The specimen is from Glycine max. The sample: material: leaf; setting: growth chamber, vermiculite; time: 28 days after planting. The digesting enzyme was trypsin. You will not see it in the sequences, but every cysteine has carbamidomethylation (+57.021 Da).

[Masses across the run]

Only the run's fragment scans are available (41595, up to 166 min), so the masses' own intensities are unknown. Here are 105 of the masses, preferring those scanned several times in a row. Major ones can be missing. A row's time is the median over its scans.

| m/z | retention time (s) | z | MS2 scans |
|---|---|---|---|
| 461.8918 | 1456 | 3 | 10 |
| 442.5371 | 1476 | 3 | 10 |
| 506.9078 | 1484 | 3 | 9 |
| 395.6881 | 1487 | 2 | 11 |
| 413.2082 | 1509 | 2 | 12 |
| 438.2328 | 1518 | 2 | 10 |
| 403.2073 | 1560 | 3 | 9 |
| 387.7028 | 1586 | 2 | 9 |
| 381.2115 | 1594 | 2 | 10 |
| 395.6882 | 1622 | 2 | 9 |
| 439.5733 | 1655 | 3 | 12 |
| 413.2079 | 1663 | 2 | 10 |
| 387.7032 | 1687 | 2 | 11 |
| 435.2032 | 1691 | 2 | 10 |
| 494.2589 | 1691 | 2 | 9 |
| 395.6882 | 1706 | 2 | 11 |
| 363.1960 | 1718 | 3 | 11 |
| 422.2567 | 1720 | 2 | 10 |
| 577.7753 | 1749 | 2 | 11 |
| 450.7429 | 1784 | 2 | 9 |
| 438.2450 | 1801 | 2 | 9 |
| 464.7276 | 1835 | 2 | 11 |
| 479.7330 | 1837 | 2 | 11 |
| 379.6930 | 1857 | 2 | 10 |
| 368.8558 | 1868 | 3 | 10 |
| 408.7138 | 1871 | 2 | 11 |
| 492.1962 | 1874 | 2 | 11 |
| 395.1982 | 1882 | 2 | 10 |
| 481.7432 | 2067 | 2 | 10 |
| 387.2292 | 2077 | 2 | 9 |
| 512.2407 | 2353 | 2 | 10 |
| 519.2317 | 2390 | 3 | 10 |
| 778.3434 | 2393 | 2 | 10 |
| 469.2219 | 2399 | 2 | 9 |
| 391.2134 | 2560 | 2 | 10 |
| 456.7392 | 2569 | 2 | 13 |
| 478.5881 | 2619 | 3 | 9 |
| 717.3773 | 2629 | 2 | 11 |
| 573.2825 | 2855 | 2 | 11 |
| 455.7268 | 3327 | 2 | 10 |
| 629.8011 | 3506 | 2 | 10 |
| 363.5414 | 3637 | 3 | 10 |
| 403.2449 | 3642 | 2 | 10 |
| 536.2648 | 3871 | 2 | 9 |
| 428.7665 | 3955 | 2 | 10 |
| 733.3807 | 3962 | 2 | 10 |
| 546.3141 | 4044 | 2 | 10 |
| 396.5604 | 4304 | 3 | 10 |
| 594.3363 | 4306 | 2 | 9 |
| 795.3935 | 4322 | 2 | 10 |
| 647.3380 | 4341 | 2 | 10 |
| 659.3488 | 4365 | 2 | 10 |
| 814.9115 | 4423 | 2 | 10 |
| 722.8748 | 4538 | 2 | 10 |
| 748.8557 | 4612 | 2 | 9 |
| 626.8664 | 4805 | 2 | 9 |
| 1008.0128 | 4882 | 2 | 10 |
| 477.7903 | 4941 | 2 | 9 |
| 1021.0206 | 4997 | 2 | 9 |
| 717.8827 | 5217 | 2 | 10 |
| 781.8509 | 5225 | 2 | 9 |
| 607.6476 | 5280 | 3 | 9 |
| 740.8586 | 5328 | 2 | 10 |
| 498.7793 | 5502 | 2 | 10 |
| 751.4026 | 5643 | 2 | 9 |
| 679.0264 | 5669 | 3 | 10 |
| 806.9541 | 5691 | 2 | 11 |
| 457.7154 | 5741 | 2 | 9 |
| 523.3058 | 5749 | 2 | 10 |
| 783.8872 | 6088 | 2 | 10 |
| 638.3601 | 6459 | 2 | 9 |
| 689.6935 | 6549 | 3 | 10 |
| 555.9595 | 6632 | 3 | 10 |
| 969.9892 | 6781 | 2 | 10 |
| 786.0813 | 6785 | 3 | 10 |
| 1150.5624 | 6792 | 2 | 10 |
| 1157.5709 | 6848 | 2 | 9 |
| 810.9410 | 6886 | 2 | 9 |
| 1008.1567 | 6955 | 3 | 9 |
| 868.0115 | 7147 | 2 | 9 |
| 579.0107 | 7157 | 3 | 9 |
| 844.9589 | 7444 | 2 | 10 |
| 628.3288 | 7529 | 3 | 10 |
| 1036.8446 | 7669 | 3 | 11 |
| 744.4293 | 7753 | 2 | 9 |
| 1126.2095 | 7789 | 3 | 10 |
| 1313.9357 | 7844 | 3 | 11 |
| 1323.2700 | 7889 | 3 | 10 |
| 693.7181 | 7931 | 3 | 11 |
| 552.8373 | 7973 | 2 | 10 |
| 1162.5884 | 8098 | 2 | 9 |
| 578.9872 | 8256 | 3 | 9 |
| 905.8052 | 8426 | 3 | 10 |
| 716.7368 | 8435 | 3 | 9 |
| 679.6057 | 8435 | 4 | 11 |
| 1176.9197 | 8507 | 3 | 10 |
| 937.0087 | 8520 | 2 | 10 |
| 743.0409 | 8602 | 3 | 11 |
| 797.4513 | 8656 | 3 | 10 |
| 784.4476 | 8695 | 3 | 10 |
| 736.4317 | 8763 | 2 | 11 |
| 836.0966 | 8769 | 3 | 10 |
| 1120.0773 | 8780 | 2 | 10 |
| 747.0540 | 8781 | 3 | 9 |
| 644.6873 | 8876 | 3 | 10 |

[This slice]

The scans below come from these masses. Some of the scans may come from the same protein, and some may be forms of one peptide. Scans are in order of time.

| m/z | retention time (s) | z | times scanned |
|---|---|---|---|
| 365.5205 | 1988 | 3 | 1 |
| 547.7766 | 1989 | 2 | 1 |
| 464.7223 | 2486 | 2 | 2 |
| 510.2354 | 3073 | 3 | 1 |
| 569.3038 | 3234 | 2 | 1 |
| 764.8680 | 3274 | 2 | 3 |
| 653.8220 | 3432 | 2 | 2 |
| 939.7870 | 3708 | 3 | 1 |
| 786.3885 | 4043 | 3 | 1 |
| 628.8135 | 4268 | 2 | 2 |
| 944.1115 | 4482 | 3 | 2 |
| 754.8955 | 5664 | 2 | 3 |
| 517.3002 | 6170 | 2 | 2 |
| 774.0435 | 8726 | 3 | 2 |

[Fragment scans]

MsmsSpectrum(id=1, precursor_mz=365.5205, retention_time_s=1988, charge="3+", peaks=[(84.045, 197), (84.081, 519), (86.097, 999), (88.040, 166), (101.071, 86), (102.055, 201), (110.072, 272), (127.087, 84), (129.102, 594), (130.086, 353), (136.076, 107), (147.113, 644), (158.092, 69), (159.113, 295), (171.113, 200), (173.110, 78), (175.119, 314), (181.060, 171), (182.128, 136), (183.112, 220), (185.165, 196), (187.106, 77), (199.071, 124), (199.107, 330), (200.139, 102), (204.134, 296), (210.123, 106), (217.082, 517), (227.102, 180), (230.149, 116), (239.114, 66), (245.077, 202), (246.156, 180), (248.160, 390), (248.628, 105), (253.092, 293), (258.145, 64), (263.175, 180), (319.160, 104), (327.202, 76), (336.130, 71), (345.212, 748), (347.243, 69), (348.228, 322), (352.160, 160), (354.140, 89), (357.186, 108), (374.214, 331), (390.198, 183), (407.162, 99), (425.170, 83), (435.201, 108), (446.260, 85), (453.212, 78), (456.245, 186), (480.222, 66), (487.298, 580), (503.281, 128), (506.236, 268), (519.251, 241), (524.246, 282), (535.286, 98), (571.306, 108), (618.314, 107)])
Best hit: VDHTAPEPTK
Confidence: 0.99
From: MLP-like protein 28-like (msg, Q9SMF5)
Annotated peaks:
- 84.045: Imm-E-H2O
- 84.081: Imm-K-NH3
- 88.040: Imm-D
- 102.055: Imm-E
- 110.072: Imm-H
- 129.102: y1-H2O
- 130.086: y1-NH3
- 147.113: y1
- 173.110: y3^2+
- 187.106: a2
- 230.149: y2-H2O
- 248.160: y2
- 327.202: y3-H2O
- 336.130: int. DHT-H2O
- 345.212: y3
- 352.160: b3
- 354.140: int. DHT
- 435.201: b4-H2O
- 453.212: b4
- 456.245: y4-H2O
- 506.236: b5-H2O
- 524.246: b5
- 571.306: y5

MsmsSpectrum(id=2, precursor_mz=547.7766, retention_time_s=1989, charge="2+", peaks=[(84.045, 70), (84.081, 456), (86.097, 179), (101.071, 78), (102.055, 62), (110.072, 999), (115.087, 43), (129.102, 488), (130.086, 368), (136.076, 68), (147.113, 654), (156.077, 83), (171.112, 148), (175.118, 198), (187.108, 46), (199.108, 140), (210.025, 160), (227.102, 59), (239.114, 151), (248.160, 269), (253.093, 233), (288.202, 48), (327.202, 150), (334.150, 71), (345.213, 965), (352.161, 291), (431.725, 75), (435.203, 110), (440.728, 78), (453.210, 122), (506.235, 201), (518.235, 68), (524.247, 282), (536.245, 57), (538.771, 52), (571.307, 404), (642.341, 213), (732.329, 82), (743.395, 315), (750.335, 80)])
Same neutral mass as scan 1, in a different charge state and at about the same time. The peaks in common include that scan's b3, b4, b5, y1, y2, y3 and y5.
Best hit: VDHTAPEPTK
Confidence: 0.99
From: MLP-like protein 28-like (msg, Q9SMF5)
Annotated peaks:
- 84.045: Imm-E-H2O
- 84.081: Imm-K-NH3
- 102.055: Imm-E
- 110.072: Imm-H
- 129.102: y1-H2O
- 130.086: y1-NH3
- 147.113: y1
- 171.112: int. PT-CO
- 187.108: a2
- 199.108: int. PT
- 227.102: int. PE
- 239.114: int. HT
- 248.160: y2
- 253.093: int. DH
- 327.202: y3-H2O
- 334.150: b3-H2O
- 345.213: y3
- 352.161: b3
- 431.725: y8-H2O^2+
- 435.203: b4-H2O
- 440.728: y8^2+
- 453.210: b4
- 506.235: b5-H2O
- 524.247: b5
- 538.771: p-H2O^2+
- 571.307: y5
- 642.341: y6
- 732.329: b7-H2O
- 743.395: y7
- 750.335: b7

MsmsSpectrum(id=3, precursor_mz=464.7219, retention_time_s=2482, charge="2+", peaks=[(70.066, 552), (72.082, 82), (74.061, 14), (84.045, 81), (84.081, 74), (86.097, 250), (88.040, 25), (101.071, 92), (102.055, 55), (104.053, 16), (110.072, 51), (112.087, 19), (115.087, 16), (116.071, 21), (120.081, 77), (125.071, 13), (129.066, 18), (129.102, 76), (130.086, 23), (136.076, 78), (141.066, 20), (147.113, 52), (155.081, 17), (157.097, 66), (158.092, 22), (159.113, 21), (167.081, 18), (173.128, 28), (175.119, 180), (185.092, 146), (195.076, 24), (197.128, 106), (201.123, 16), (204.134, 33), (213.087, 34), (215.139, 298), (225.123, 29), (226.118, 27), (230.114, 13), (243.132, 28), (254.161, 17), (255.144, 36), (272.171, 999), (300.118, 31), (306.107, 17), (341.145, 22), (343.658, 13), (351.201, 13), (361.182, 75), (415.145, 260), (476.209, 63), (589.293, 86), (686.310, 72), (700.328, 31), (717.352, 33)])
Best hit: ELPSDDPR
Confidence: 0.80
From: Tyrosinase copper-binding domain-containing protein (LOC100798184, A0A0R0GQB4), if the peptide is right
Annotated peaks:
- 70.066: Imm-P
- 84.045: Imm-E-H2O
- 86.097: Imm-L/I
- 88.040: Imm-D
- 102.055: a1
- 112.087: Imm-R-NH3
- 157.097: int. PS-CO
- 158.092: y1-NH3
- 167.081: int. PS-H2O
- 175.119: y1
- 185.092: int. PS
- 213.087: int. DP
- 215.139: a2
- 225.123: b2-H2O
- 243.132: b2
- 254.161: y2-H2O
- 255.144: y2-NH3
- 272.171: y2
- 300.118: int. PSD
- 343.658: y6^2+
- 415.145: int. PSDD
- 686.310: y6

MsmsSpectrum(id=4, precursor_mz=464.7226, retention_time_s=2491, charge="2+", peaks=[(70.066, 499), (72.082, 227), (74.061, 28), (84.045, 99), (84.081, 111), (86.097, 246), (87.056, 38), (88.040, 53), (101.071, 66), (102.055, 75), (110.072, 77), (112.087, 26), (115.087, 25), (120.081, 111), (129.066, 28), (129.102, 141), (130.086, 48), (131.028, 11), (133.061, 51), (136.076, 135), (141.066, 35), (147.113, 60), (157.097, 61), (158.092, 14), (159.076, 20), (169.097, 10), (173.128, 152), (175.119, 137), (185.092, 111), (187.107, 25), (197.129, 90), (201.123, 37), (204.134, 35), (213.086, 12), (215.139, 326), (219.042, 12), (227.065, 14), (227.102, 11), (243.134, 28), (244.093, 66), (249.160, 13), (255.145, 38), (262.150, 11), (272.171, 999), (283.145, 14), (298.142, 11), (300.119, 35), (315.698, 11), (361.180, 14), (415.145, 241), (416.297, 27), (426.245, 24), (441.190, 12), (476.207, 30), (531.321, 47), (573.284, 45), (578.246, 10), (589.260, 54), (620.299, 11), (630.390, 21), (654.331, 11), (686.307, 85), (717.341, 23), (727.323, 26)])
Best hit: ELPSDDPR
Confidence: 0.95
From: Tyrosinase copper-binding domain-containing protein (LOC100798184, A0A0R0GQB4)
Annotated peaks:
- 70.066: Imm-P
- 84.045: Imm-E-H2O
- 86.097: Imm-L/I
- 88.040: Imm-D
- 102.055: a1
- 112.087: Imm-R-NH3
- 157.097: int. PS-CO
- 158.092: y1-NH3
- 175.119: y1
- 185.092: int. PS
- 213.086: int. DP
- 215.139: a2
- 243.134: b2
- 255.145: y2-NH3
- 272.171: y2
- 300.119: int. PSD
- 415.145: int. PSDD
- 589.260: y5
- 686.307: y6

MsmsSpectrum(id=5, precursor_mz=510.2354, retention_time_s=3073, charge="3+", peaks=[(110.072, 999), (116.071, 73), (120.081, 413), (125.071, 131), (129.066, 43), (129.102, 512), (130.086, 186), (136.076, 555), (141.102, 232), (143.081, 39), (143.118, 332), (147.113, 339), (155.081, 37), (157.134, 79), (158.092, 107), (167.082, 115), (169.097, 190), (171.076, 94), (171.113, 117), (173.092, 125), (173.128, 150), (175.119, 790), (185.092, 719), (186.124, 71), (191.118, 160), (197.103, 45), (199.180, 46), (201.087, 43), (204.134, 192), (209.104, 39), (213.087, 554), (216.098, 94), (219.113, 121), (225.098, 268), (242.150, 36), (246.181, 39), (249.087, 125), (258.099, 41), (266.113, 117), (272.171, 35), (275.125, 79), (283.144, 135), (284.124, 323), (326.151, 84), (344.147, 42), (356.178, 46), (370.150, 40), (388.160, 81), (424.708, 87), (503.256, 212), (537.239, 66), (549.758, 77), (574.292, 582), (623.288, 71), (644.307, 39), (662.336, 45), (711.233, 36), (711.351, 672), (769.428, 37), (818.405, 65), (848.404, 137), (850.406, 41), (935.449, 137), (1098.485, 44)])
Best hit: DPAFYSHHANVDR
Confidence: 0.99
From: Tyrosinase copper-binding domain-containing protein (LOC100798184, A0A0R0GQB4)
Annotated peaks:
- 110.072: Imm-H
- 120.081: Imm-F
- 136.076: Imm-Y
- 141.102: int. PA-CO
- 158.092: y1-NH3
- 169.097: int. PA
- 175.119: y1
- 185.092: a2
- 191.118: int. AF-CO
- 197.103: int. SH-CO
- 209.104: int. HA
- 213.087: b2
- 219.113: int. AF
- 225.098: int. SH
- 266.113: b3-H2O
- 275.125: int. HH
- 284.124: b3
- 356.178: y6^2+
- 370.150: int. YSH-H2O
- 388.160: int. YSH
- 424.708: y7^2+
- 503.256: y4
- 549.758: y9^2+
- 574.292: y5
- 623.288: y10^2+
- 711.351: y6
- 848.404: y7
- 935.449: y8

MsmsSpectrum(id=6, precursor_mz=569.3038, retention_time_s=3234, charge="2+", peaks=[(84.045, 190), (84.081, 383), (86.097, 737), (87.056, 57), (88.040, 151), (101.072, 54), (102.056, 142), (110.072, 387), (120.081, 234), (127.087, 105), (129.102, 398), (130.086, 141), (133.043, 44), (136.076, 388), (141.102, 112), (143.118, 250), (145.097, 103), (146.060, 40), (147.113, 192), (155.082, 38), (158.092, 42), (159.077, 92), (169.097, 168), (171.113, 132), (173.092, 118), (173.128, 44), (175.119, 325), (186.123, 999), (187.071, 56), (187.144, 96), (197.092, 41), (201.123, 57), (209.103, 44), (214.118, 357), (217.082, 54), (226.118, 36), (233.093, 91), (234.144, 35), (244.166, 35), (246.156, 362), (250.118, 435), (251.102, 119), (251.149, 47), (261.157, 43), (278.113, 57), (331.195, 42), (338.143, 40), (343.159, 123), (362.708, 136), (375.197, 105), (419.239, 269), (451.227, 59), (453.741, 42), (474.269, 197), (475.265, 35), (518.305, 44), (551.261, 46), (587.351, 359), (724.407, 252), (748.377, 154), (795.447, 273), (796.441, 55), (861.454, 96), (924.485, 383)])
Best hit: NVEAHLVEAR
Confidence: 0.99
From: MLP-like protein 28-like (msg, Q9SMF5)
Annotated peaks:
- 84.045: Imm-E-H2O
- 86.097: Imm-L/I
- 87.056: a1
- 102.056: Imm-E
- 110.072: Imm-H
- 158.092: y1-NH3
- 175.119: y1
- 186.123: a2
- 197.092: b2-NH3
- 209.103: int. AH
- 214.118: b2
- 246.156: y2
- 251.149: int. HL
- 338.143: int. EAH
- 343.159: b3
- 362.708: y6^2+
- 375.197: y3
- 451.227: int. EAHL
- 453.741: y8-H2O^2+
- 474.269: y4
- 551.261: b5
- 587.351: y5
- 724.407: y6
- 795.447: y7
- 924.485: y8

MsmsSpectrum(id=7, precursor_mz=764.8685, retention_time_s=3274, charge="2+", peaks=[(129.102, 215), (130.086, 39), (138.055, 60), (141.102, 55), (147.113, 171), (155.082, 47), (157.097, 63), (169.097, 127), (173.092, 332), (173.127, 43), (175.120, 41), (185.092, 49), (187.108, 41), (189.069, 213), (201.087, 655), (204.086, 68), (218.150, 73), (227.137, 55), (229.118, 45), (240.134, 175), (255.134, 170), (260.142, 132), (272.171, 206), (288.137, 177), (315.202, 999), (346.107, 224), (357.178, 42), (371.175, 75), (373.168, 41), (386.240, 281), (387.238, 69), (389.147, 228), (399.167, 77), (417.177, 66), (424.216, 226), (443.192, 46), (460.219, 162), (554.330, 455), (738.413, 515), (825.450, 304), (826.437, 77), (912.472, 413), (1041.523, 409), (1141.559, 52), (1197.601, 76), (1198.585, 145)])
Best hit: AEMGVESSPSPAAPAK
Confidence: 0.99
From: a variant or close relative of Heat shock factor binding protein (GLYMA_10G019600, A0A0R0HN41)
Annotated peaks:
- 129.102: y1-H2O
- 130.086: y1-NH3
- 141.102: int. PA-CO
- 147.113: y1
- 157.097: int. GV
- 169.097: int. PA
- 173.092: a2
- 185.092: int. SP
- 189.069: int. MG
- 201.087: b2
- 218.150: y2
- 229.118: int. VE
- 240.134: int. PAA
- 288.137: int. MGV
- 315.202: y3
- 373.168: int. GVES
- 386.240: y4
- 389.147: b4
- 417.177: int. EMGV
- 424.216: int. PSPAA
- 554.330: y6
- 738.413: y8
- 825.450: y9
- 912.472: y10
- 1041.523: y11
- 1197.601: y13

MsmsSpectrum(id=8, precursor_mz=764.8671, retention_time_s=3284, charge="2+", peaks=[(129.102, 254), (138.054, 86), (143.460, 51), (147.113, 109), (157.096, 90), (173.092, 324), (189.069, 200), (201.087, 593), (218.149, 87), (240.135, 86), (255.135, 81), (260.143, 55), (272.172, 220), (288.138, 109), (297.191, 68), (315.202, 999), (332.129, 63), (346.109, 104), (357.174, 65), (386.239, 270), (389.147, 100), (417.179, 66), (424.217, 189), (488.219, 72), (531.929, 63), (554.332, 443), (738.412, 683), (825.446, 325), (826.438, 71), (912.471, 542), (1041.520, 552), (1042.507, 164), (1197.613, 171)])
Same precursor as scan 7 and at about the same time. Recurring here: scan 7's y3, y4, y6, y8, y9, y10, y11 and y13.
Best hit: AEMGVESSPSPAAPAK
Confidence: 0.99
From: a variant or close relative of Heat shock factor binding protein (GLYMA_10G019600, A0A0R0HN41)
Annotated peaks:
- 129.102: y1-H2O
- 147.113: y1
- 157.096: int. GV
- 173.092: a2
- 189.069: int. MG
- 201.087: b2
- 218.149: y2
- 240.135: int. PAA
- 288.138: int. MGV
- 297.191: y3-H2O
- 315.202: y3
- 332.129: b3
- 386.239: y4
- 389.147: b4
- 417.179: int. EMGV
- 424.217: int. PSPAA
- 488.219: b5
- 554.332: y6
- 738.412: y8
- 825.446: y9
- 912.471: y10
- 1041.520: y11
- 1197.613: y13

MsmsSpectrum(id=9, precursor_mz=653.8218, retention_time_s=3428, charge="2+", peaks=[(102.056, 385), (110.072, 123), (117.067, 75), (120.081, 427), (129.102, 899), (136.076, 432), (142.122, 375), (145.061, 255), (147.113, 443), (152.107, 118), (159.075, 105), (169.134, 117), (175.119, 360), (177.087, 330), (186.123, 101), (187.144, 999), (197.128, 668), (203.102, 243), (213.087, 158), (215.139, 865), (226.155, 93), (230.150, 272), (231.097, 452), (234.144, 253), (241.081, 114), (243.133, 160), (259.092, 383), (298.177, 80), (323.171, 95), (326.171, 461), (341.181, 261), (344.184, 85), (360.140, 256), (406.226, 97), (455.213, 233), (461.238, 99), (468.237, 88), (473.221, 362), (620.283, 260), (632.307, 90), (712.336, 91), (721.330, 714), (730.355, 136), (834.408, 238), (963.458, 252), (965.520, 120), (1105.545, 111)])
Best hit: LTEEITKEEGSA
Confidence: 0.99
From: a variant or close relative of Heat shock factor binding protein (GLYMA_10G019600, A0A0R0HN41)
Annotated peaks:
- 102.056: Imm-E
- 117.067: int. GS-CO
- 145.061: int. GS
- 159.075: y2-H2O
- 177.087: y2
- 187.144: a2
- 197.128: b2-H2O
- 203.102: int. TE-CO
- 213.087: int. TE-H2O
- 215.139: b2
- 230.150: int. TK
- 231.097: int. TE
- 241.081: int. EE-H2O
- 243.133: int. EI
- 259.092: int. EE
- 326.171: b3-H2O
- 344.184: b3
- 360.140: int. TEE
- 455.213: b4-H2O
- 473.221: b4
- 620.283: y6
- 721.330: y7
- 834.408: y8
- 963.458: y9

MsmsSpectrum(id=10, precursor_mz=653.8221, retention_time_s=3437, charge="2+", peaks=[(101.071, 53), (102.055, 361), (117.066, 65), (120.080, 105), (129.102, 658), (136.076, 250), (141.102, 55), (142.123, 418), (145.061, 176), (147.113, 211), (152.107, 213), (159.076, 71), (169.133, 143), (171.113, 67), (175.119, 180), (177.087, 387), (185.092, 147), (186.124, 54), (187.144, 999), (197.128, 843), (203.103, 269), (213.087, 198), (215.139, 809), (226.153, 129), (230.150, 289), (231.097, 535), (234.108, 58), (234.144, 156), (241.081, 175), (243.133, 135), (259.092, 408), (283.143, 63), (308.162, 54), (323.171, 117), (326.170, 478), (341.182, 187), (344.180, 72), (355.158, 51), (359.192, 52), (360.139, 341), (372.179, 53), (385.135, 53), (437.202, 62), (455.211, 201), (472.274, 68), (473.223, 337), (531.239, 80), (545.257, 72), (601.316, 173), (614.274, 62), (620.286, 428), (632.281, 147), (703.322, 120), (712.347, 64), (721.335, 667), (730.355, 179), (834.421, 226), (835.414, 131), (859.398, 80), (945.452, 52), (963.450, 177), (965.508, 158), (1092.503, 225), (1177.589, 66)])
The same precursor as scan 9 and at about the same time. The peaks in common include that scan's b2, b3, b4, y2, y6, y7, y8 and y9.
Best hit: LTEEITKEEGSA
Confidence: 0.99
From: a variant or close relative of Heat shock factor binding protein (GLYMA_10G019600, A0A0R0HN41)
Annotated peaks:
- 102.055: Imm-E
- 117.066: int. GS-CO
- 145.061: int. GS
- 159.076: y2-H2O
- 177.087: y2
- 187.144: a2
- 197.128: b2-H2O
- 203.103: int. TE-CO
- 213.087: int. TE-H2O
- 215.139: b2
- 230.150: int. TK
- 231.097: int. TE
- 234.108: y3
- 241.081: int. EE-H2O
- 243.133: int. EI
- 259.092: int. EE
- 326.170: b3-H2O
- 341.182: int. TKE-H2O
- 344.180: b3
- 359.192: int. TKE
- 360.139: int. TEE
- 455.211: b4-H2O
- 472.274: int. EITK
- 473.223: b4
- 620.286: y6
- 703.322: y7-H2O
- 721.335: y7
- 834.421: y8
- 945.452: y9-H2O
- 963.450: y9
- 1092.503: y10

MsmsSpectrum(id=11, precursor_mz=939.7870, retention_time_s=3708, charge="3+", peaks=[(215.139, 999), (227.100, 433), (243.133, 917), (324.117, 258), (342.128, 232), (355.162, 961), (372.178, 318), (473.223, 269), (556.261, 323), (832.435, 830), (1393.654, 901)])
Best hit: IEETTPEQPATQVTTTEEPKEETTK
Confidence: 0.60
From: Uncharacterized protein (LOC100788703, I1KNJ0), if the peptide is right
Annotated peaks:
- 215.139: a2
- 227.100: int. PE
- 243.133: b2
- 355.162: int. PEQ
- 372.178: b3
- 473.223: b4
- 556.261: b5-H2O
- 832.435: y7
- 1393.654: y12

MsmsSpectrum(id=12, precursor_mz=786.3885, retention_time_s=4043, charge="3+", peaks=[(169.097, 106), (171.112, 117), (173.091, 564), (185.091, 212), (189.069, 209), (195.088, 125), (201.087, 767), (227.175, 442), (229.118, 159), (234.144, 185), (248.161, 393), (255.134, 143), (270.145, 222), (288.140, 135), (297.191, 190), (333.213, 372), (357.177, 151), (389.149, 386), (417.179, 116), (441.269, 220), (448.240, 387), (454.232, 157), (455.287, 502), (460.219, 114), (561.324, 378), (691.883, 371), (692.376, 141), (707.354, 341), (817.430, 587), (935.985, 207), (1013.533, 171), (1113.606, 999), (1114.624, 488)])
Best hit: AEMGVESSPSPATPAKPTEEITK
Confidence: 0.90
From: Heat shock factor binding protein (GLYMA_10G019600, A0A0R0HN41)
Annotated peaks:
- 169.097: int. PA
- 173.091: a2
- 185.091: int. SP
- 189.069: int. MG
- 201.087: b2
- 229.118: int. VE
- 248.161: y2
- 270.145: int. PAT
- 288.140: int. MGV
- 297.191: int. PAK
- 357.177: int. SPAT
- 389.149: b4
- 417.179: int. EMGV
- 454.232: int. PSPAT
- 691.883: y13^2+
- 817.430: y7
- 1113.606: y10

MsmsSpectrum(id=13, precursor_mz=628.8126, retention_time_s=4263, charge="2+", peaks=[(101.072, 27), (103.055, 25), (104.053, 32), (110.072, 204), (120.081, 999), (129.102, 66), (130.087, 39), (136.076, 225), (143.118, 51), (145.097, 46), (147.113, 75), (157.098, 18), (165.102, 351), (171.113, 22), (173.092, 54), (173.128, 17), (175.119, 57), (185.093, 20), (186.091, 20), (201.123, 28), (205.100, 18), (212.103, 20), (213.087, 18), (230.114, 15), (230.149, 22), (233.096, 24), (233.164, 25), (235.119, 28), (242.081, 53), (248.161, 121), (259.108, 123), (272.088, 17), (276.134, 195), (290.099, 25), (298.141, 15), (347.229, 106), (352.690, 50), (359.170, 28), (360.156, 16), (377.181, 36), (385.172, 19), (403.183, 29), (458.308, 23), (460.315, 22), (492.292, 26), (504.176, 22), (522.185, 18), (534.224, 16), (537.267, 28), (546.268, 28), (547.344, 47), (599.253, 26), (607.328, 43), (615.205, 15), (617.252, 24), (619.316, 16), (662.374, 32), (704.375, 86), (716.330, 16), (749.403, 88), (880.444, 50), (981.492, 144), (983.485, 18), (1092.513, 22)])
Best hit: FQTMSDSIVTK
Confidence: 0.99
From: Heat shock factor binding protein (GLYMA_10G019600, A0A0R0HN41)
Annotated peaks:
- 101.072: Imm-Q
- 104.053: Imm-M
- 120.081: Imm-F
- 129.102: y1-H2O
- 130.087: y1-NH3
- 147.113: y1
- 173.128: int. SI-CO
- 201.123: int. SI
- 205.100: int. TM-CO
- 212.103: int. QT-H2O
- 230.114: int. QT
- 230.149: y2-H2O
- 233.096: int. TM
- 248.161: y2
- 259.108: b2-NH3
- 272.088: int. SDS-H2O
- 276.134: b2
- 290.099: int. SDS
- 347.229: y3
- 359.170: b3-H2O
- 360.156: b3-NH3
- 377.181: b3
- 403.183: int. SDSI
- 460.315: y4
- 547.344: y5
- 662.374: y6
- 749.403: y7
- 880.444: y8
- 981.492: y9
- 1092.513: b10-H2O

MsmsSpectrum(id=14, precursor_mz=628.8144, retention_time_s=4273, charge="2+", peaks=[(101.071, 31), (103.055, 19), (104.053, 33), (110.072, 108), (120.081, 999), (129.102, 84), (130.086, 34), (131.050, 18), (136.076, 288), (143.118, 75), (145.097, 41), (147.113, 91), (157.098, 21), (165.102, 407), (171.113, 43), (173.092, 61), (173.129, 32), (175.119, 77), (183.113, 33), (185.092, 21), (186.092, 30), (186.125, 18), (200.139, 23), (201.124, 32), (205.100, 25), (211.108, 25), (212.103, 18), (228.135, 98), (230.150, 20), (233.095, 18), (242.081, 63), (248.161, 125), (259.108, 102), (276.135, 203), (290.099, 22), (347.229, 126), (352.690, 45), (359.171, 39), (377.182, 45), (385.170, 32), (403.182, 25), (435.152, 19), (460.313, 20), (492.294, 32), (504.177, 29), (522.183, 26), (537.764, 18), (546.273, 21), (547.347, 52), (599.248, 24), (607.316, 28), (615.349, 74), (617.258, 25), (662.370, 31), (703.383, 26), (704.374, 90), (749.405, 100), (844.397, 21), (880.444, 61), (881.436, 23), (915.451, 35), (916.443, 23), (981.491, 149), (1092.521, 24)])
The same precursor as scan 13 and at about the same time. The peaks in common include that scan's y2, y3, y4, y5, y6, y7, y8 and y9.
Best hit: FQTMSDSIVTK
Confidence: 0.99
From: Heat shock factor binding protein (GLYMA_10G019600, A0A0R0HN41)
Annotated peaks:
- 101.071: Imm-Q
- 104.053: Imm-M
- 120.081: Imm-F
- 129.102: y1-H2O
- 130.086: y1-NH3
- 147.113: y1
- 173.129: int. SI-CO
- 183.113: int. SI-H2O
- 201.124: int. SI
- 205.100: int. TM-CO
- 230.150: y2-H2O
- 233.095: int. TM
- 248.161: y2
- 259.108: b2-NH3
- 276.135: b2
- 290.099: int. SDS
- 347.229: y3
- 359.171: b3-H2O
- 377.182: b3
- 403.182: int. SDSI
- 435.152: int. TMSD
- 460.313: y4
- 546.273: y10-H2O^2+
- 547.347: y5
- 662.370: y6
- 749.405: y7
- 880.444: y8
- 981.491: y9

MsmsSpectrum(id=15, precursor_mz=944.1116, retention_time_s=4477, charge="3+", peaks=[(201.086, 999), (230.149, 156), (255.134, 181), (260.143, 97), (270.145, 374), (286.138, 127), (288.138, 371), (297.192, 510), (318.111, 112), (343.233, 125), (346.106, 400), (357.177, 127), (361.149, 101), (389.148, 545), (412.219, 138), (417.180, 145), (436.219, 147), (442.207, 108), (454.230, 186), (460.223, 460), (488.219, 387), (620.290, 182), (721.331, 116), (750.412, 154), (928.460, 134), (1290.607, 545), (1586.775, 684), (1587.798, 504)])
Compared with scan 12, the neutral mass is about 473.17 Da heavier. Shared peaks include that scan's b2 and b4. Moved by the same mass, divided by the ion's charge: scan 12's y2 to 721.331 (y7 here), y7 to 1290.607 (y12 here), y10 to 1586.775 (y15 here), y13^2+ to 928.460 (y18^2+ here).
Best hit: AEMGVESSPSPATPAKPTEEITKEEGSA
Confidence: 0.90
From: Heat shock factor binding protein (GLYMA_10G019600, A0A0R0HN41)
Annotated peaks:
- 201.086: b2
- 230.149: int. TK
- 270.145: int. PAT
- 286.138: int. GVE
- 288.138: int. MGV
- 297.192: int. PAK
- 318.111: int. EMG
- 343.233: int. ITK
- 357.177: int. SPAT
- 389.148: b4
- 417.180: int. EMGV
- 454.230: int. PSPAT
- 460.223: a5
- 488.219: b5
- 620.290: y6
- 721.331: y7
- 928.460: y18^2+
- 1290.607: y12
- 1586.775: y15

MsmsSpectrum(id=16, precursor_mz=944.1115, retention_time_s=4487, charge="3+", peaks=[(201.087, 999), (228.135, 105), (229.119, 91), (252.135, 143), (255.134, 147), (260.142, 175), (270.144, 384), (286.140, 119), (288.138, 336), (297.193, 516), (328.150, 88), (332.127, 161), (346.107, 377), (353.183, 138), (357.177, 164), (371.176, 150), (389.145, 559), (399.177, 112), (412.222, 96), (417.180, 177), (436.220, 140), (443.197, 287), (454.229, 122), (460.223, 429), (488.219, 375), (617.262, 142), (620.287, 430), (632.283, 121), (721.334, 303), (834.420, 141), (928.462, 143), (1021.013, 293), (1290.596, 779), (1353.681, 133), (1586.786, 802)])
Same precursor as scan 15 and at about the same time. Recurring here: that scan's b2, b4, b5, y6, y7, y12, y15 and y18^2+.
Best hit: AEMGVESSPSPATPAKPTEEITKEEGSA
Confidence: 0.90
From: Heat shock factor binding protein (GLYMA_10G019600, A0A0R0HN41)
Annotated peaks:
- 201.087: b2
- 229.119: int. VE
- 252.135: int. PAT-H2O
- 270.144: int. PAT
- 286.140: int. GVE
- 288.138: int. MGV
- 297.193: int. PAK
- 328.150: int. PTE
- 332.127: b3
- 353.183: int. PSPA
- 357.177: int. SPAT
- 389.145: b4
- 417.180: int. EMGV
- 454.229: int. PSPAT
- 460.223: a5
- 488.219: b5
- 617.262: b6
- 620.287: y6
- 721.334: y7
- 834.420: y8
- 928.462: y18^2+
- 1290.596: y12
- 1586.786: y15

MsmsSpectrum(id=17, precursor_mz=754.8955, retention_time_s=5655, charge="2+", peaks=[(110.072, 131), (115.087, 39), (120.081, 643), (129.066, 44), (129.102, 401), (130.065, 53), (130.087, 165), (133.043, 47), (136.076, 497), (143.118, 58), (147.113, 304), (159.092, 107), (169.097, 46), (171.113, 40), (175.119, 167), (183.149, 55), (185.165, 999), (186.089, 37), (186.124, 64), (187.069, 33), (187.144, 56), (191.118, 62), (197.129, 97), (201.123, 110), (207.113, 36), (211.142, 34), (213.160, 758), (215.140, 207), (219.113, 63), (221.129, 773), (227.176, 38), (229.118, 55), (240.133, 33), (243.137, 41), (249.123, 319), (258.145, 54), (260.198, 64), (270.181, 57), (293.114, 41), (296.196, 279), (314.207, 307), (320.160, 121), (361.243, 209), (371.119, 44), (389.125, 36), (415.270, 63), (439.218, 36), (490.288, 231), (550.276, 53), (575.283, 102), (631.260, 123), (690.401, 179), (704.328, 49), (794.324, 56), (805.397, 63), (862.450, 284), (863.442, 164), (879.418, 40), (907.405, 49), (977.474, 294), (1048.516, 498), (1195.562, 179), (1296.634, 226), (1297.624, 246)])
Best hit: VLTFADGDTVETLK
Confidence: 0.99
From: MLP-like protein 28-like (msg, Q9SMF5)
Annotated peaks:
- 120.081: Imm-F
- 129.102: y1-H2O
- 130.087: y1-NH3
- 147.113: y1
- 185.165: a2
- 187.069: int. AD
- 187.144: int. LT-CO
- 191.118: int. FA-CO
- 197.129: int. LT-H2O
- 201.123: int. TV
- 213.160: b2
- 215.140: int. LT
- 219.113: int. FA
- 221.129: int. TF-CO
- 229.118: int. VE
- 249.123: int. TF
- 260.198: y2
- 296.196: b3-H2O
- 314.207: b3
- 320.160: int. TFA
- 361.243: y3
- 490.288: y4
- 690.401: y6
- 862.450: y8
- 977.474: y9
- 1048.516: y10
- 1296.634: y12

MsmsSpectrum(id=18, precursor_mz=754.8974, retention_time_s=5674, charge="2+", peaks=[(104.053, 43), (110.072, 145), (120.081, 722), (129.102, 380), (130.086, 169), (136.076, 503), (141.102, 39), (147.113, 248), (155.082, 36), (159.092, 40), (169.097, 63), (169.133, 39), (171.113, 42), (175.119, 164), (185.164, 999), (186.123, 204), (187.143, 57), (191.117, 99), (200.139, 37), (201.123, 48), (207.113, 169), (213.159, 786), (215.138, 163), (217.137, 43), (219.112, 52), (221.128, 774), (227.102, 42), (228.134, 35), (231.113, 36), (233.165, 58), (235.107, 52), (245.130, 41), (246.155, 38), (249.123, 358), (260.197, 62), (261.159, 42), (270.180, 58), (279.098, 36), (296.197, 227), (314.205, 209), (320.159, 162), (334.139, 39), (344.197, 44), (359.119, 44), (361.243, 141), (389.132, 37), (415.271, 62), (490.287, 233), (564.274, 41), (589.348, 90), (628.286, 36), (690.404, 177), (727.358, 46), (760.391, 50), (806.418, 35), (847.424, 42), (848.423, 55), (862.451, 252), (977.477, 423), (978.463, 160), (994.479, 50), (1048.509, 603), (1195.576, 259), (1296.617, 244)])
The same precursor as scan 17 and at about the same time. Recurring here: scan 17's y2, y3, y4, y6, y8, y9, y10 and y12.
Best hit: VLTFADGDTVETLK
Confidence: 0.99
From: MLP-like protein 28-like (msg, Q9SMF5)
Annotated peaks:
- 120.081: Imm-F
- 129.102: y1-H2O
- 130.086: y1-NH3
- 147.113: y1
- 185.164: a2
- 187.143: int. LT-CO
- 191.117: int. FA-CO
- 201.123: int. TV
- 213.159: b2
- 215.138: int. LT
- 219.112: int. FA
- 221.128: int. TF-CO
- 231.113: int. TF-H2O
- 249.123: int. TF
- 260.197: y2
- 296.197: b3-H2O
- 314.205: b3
- 320.159: int. TFA
- 334.139: int. FAD
- 359.119: int. ADGD
- 361.243: y3
- 389.132: int. DGDT
- 490.287: y4
- 589.348: y5
- 690.404: y6
- 862.451: y8
- 977.477: y9
- 1048.509: y10
- 1195.576: y11
- 1296.617: y12

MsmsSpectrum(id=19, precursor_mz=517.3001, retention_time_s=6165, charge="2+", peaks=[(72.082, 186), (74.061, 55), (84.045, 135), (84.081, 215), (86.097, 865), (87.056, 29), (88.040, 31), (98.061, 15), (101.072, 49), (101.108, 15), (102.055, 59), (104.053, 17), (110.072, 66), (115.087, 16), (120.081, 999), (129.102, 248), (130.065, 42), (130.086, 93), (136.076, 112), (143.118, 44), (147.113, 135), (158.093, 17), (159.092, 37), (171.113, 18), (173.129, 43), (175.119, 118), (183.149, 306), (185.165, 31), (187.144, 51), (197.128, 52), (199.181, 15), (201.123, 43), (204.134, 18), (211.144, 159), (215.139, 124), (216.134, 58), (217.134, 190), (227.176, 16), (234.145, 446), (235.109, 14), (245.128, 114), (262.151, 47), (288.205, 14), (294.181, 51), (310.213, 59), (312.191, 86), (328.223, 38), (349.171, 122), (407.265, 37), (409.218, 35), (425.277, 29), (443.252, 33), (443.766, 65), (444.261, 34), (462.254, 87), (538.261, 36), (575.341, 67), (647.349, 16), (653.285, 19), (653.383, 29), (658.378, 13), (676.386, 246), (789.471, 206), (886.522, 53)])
Best hit: FPLTLLDSK
Confidence: 0.99
From: Tyrosinase copper-binding domain-containing protein (LOC100798184, A0A0R0GQB4)
Annotated peaks:
- 74.061: Imm-T
- 84.081: Imm-K-NH3
- 86.097: Imm-L/I
- 88.040: Imm-D
- 101.108: Imm-K
- 120.081: Imm-F
- 129.102: y1-H2O
- 130.086: y1-NH3
- 147.113: y1
- 183.149: int. PL-CO
- 187.144: int. LT-CO
- 197.128: int. LT-H2O
- 199.181: int. LL-CO
- 211.144: int. PL
- 215.139: int. LT
- 216.134: y2-H2O
- 217.134: a2
- 227.176: int. LL
- 234.145: y2
- 245.128: b2
- 294.181: int. PLT-H2O
- 310.213: int. LTL-H2O
- 312.191: int. PLT
- 328.223: int. LTL
- 349.171: y3
- 425.277: int. PLTL
- 443.252: int. TLLD
- 443.766: y8^2+
- 462.254: y4
- 575.341: y5
- 653.383: int. PLTLLD
- 658.378: y6-H2O
- 676.386: y6
- 789.471: y7
- 886.522: y8

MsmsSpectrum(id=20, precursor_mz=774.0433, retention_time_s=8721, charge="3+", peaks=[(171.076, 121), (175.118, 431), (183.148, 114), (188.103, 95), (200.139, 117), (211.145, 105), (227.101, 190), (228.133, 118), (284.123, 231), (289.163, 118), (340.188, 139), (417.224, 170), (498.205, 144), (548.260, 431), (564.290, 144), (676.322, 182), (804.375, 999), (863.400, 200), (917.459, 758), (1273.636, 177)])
Best hit: QSPADMTAFVQNLLQQMQNR
Confidence: 0.90
From: Heat shock factor binding protein (GLYMA_10G019600, A0A0R0HN41)
Annotated peaks:
- 175.118: y1
- 188.103: a2
- 200.139: int. VQ-CO
- 228.133: int. VQ
- 284.123: int. PAD
- 289.163: y2
- 417.224: y3
- 548.260: y4
- 564.290: y9-NH3^2+
- 676.322: y5
- 804.375: y6
- 917.459: y7

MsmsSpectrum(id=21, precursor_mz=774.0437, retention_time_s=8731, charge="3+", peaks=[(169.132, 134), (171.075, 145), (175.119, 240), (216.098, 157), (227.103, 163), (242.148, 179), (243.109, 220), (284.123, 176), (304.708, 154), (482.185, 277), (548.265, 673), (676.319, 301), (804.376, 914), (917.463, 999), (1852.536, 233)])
The same precursor as scan 20 and at about the same time. Shared peaks include that scan's y1, y4, y5, y6 and y7.
Best hit: QSPADMTAFVQNLLQQMQNR
Confidence: 0.90
From: Heat shock factor binding protein (GLYMA_10G019600, A0A0R0HN41)
Annotated peaks:
- 175.119: y1
- 216.098: b2
- 242.148: int. LQ
- 243.109: int. QN
- 284.123: int. PAD
- 482.185: b5-NH3
- 548.265: y4
- 676.319: y5
- 804.376: y6
- 917.463: y7

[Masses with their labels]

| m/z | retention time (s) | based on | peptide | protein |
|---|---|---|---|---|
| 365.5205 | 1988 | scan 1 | VDHTAPEPTK | msg |
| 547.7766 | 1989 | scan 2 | VDHTAPEPTK | msg |
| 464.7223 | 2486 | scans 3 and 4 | ELPSDDPR | Tyrosinase copper-binding domain-containing protein (A0A0R0GQB4) |
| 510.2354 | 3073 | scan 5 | DPAFYSHHANVDR | Tyrosinase copper-binding domain-containing protein (A0A0R0GQB4) |
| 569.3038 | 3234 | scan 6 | NVEAHLVEAR | msg |
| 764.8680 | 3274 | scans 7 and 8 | AEMGVESSPSPAAPAK | a variant or close relative of Heat shock factor binding protein (A0A0R0HN41) |
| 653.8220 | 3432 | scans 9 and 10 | LTEEITKEEGSA | a variant or close relative of Heat shock factor binding protein (A0A0R0HN41) |
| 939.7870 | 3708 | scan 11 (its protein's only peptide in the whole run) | IEETTPEQPATQVTTTEEPKEETTK (uncertain) | Uncharacterized protein (I1KNJ0), if the peptide is right (rests on one peptide) |
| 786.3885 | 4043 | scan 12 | AEMGVESSPSPATPAKPTEEITK | Heat shock factor binding protein (A0A0R0HN41) |
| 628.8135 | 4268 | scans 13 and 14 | FQTMSDSIVTK | Heat shock factor binding protein (A0A0R0HN41) |
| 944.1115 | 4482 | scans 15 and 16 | AEMGVESSPSPATPAKPTEEITKEEGSA | Heat shock factor binding protein (A0A0R0HN41) |
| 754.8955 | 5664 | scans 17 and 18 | VLTFADGDTVETLK | msg |
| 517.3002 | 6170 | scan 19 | FPLTLLDSK | Tyrosinase copper-binding domain-containing protein (A0A0R0GQB4) |
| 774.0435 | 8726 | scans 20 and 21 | QSPADMTAFVQNLLQQMQNR | Heat shock factor binding protein (A0A0R0HN41) |

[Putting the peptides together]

- Scans 1, 2, 6, 17 and 18: 3 peptides of MLP-like protein 28-like (msg, Q9SMF5). These scans cover residues 58-71, 124-133 and 144-153 of its 153 residues.
- Scans 4, 5 and 19: 3 peptides of Tyrosinase copper-binding domain-containing protein (LOC100798184, A0A0R0GQB4). These scans cover residues 182-189, 374-386 and 485-493 of its 620 residues. Scan 3 may belong here too.
- Scans 7, 8, 9, 10, 12, 13, 14, 15, 16, 20 and 21: 6 peptides of Heat shock factor binding protein (GLYMA_10G019600, A0A0R0HN41) or of its close relatives.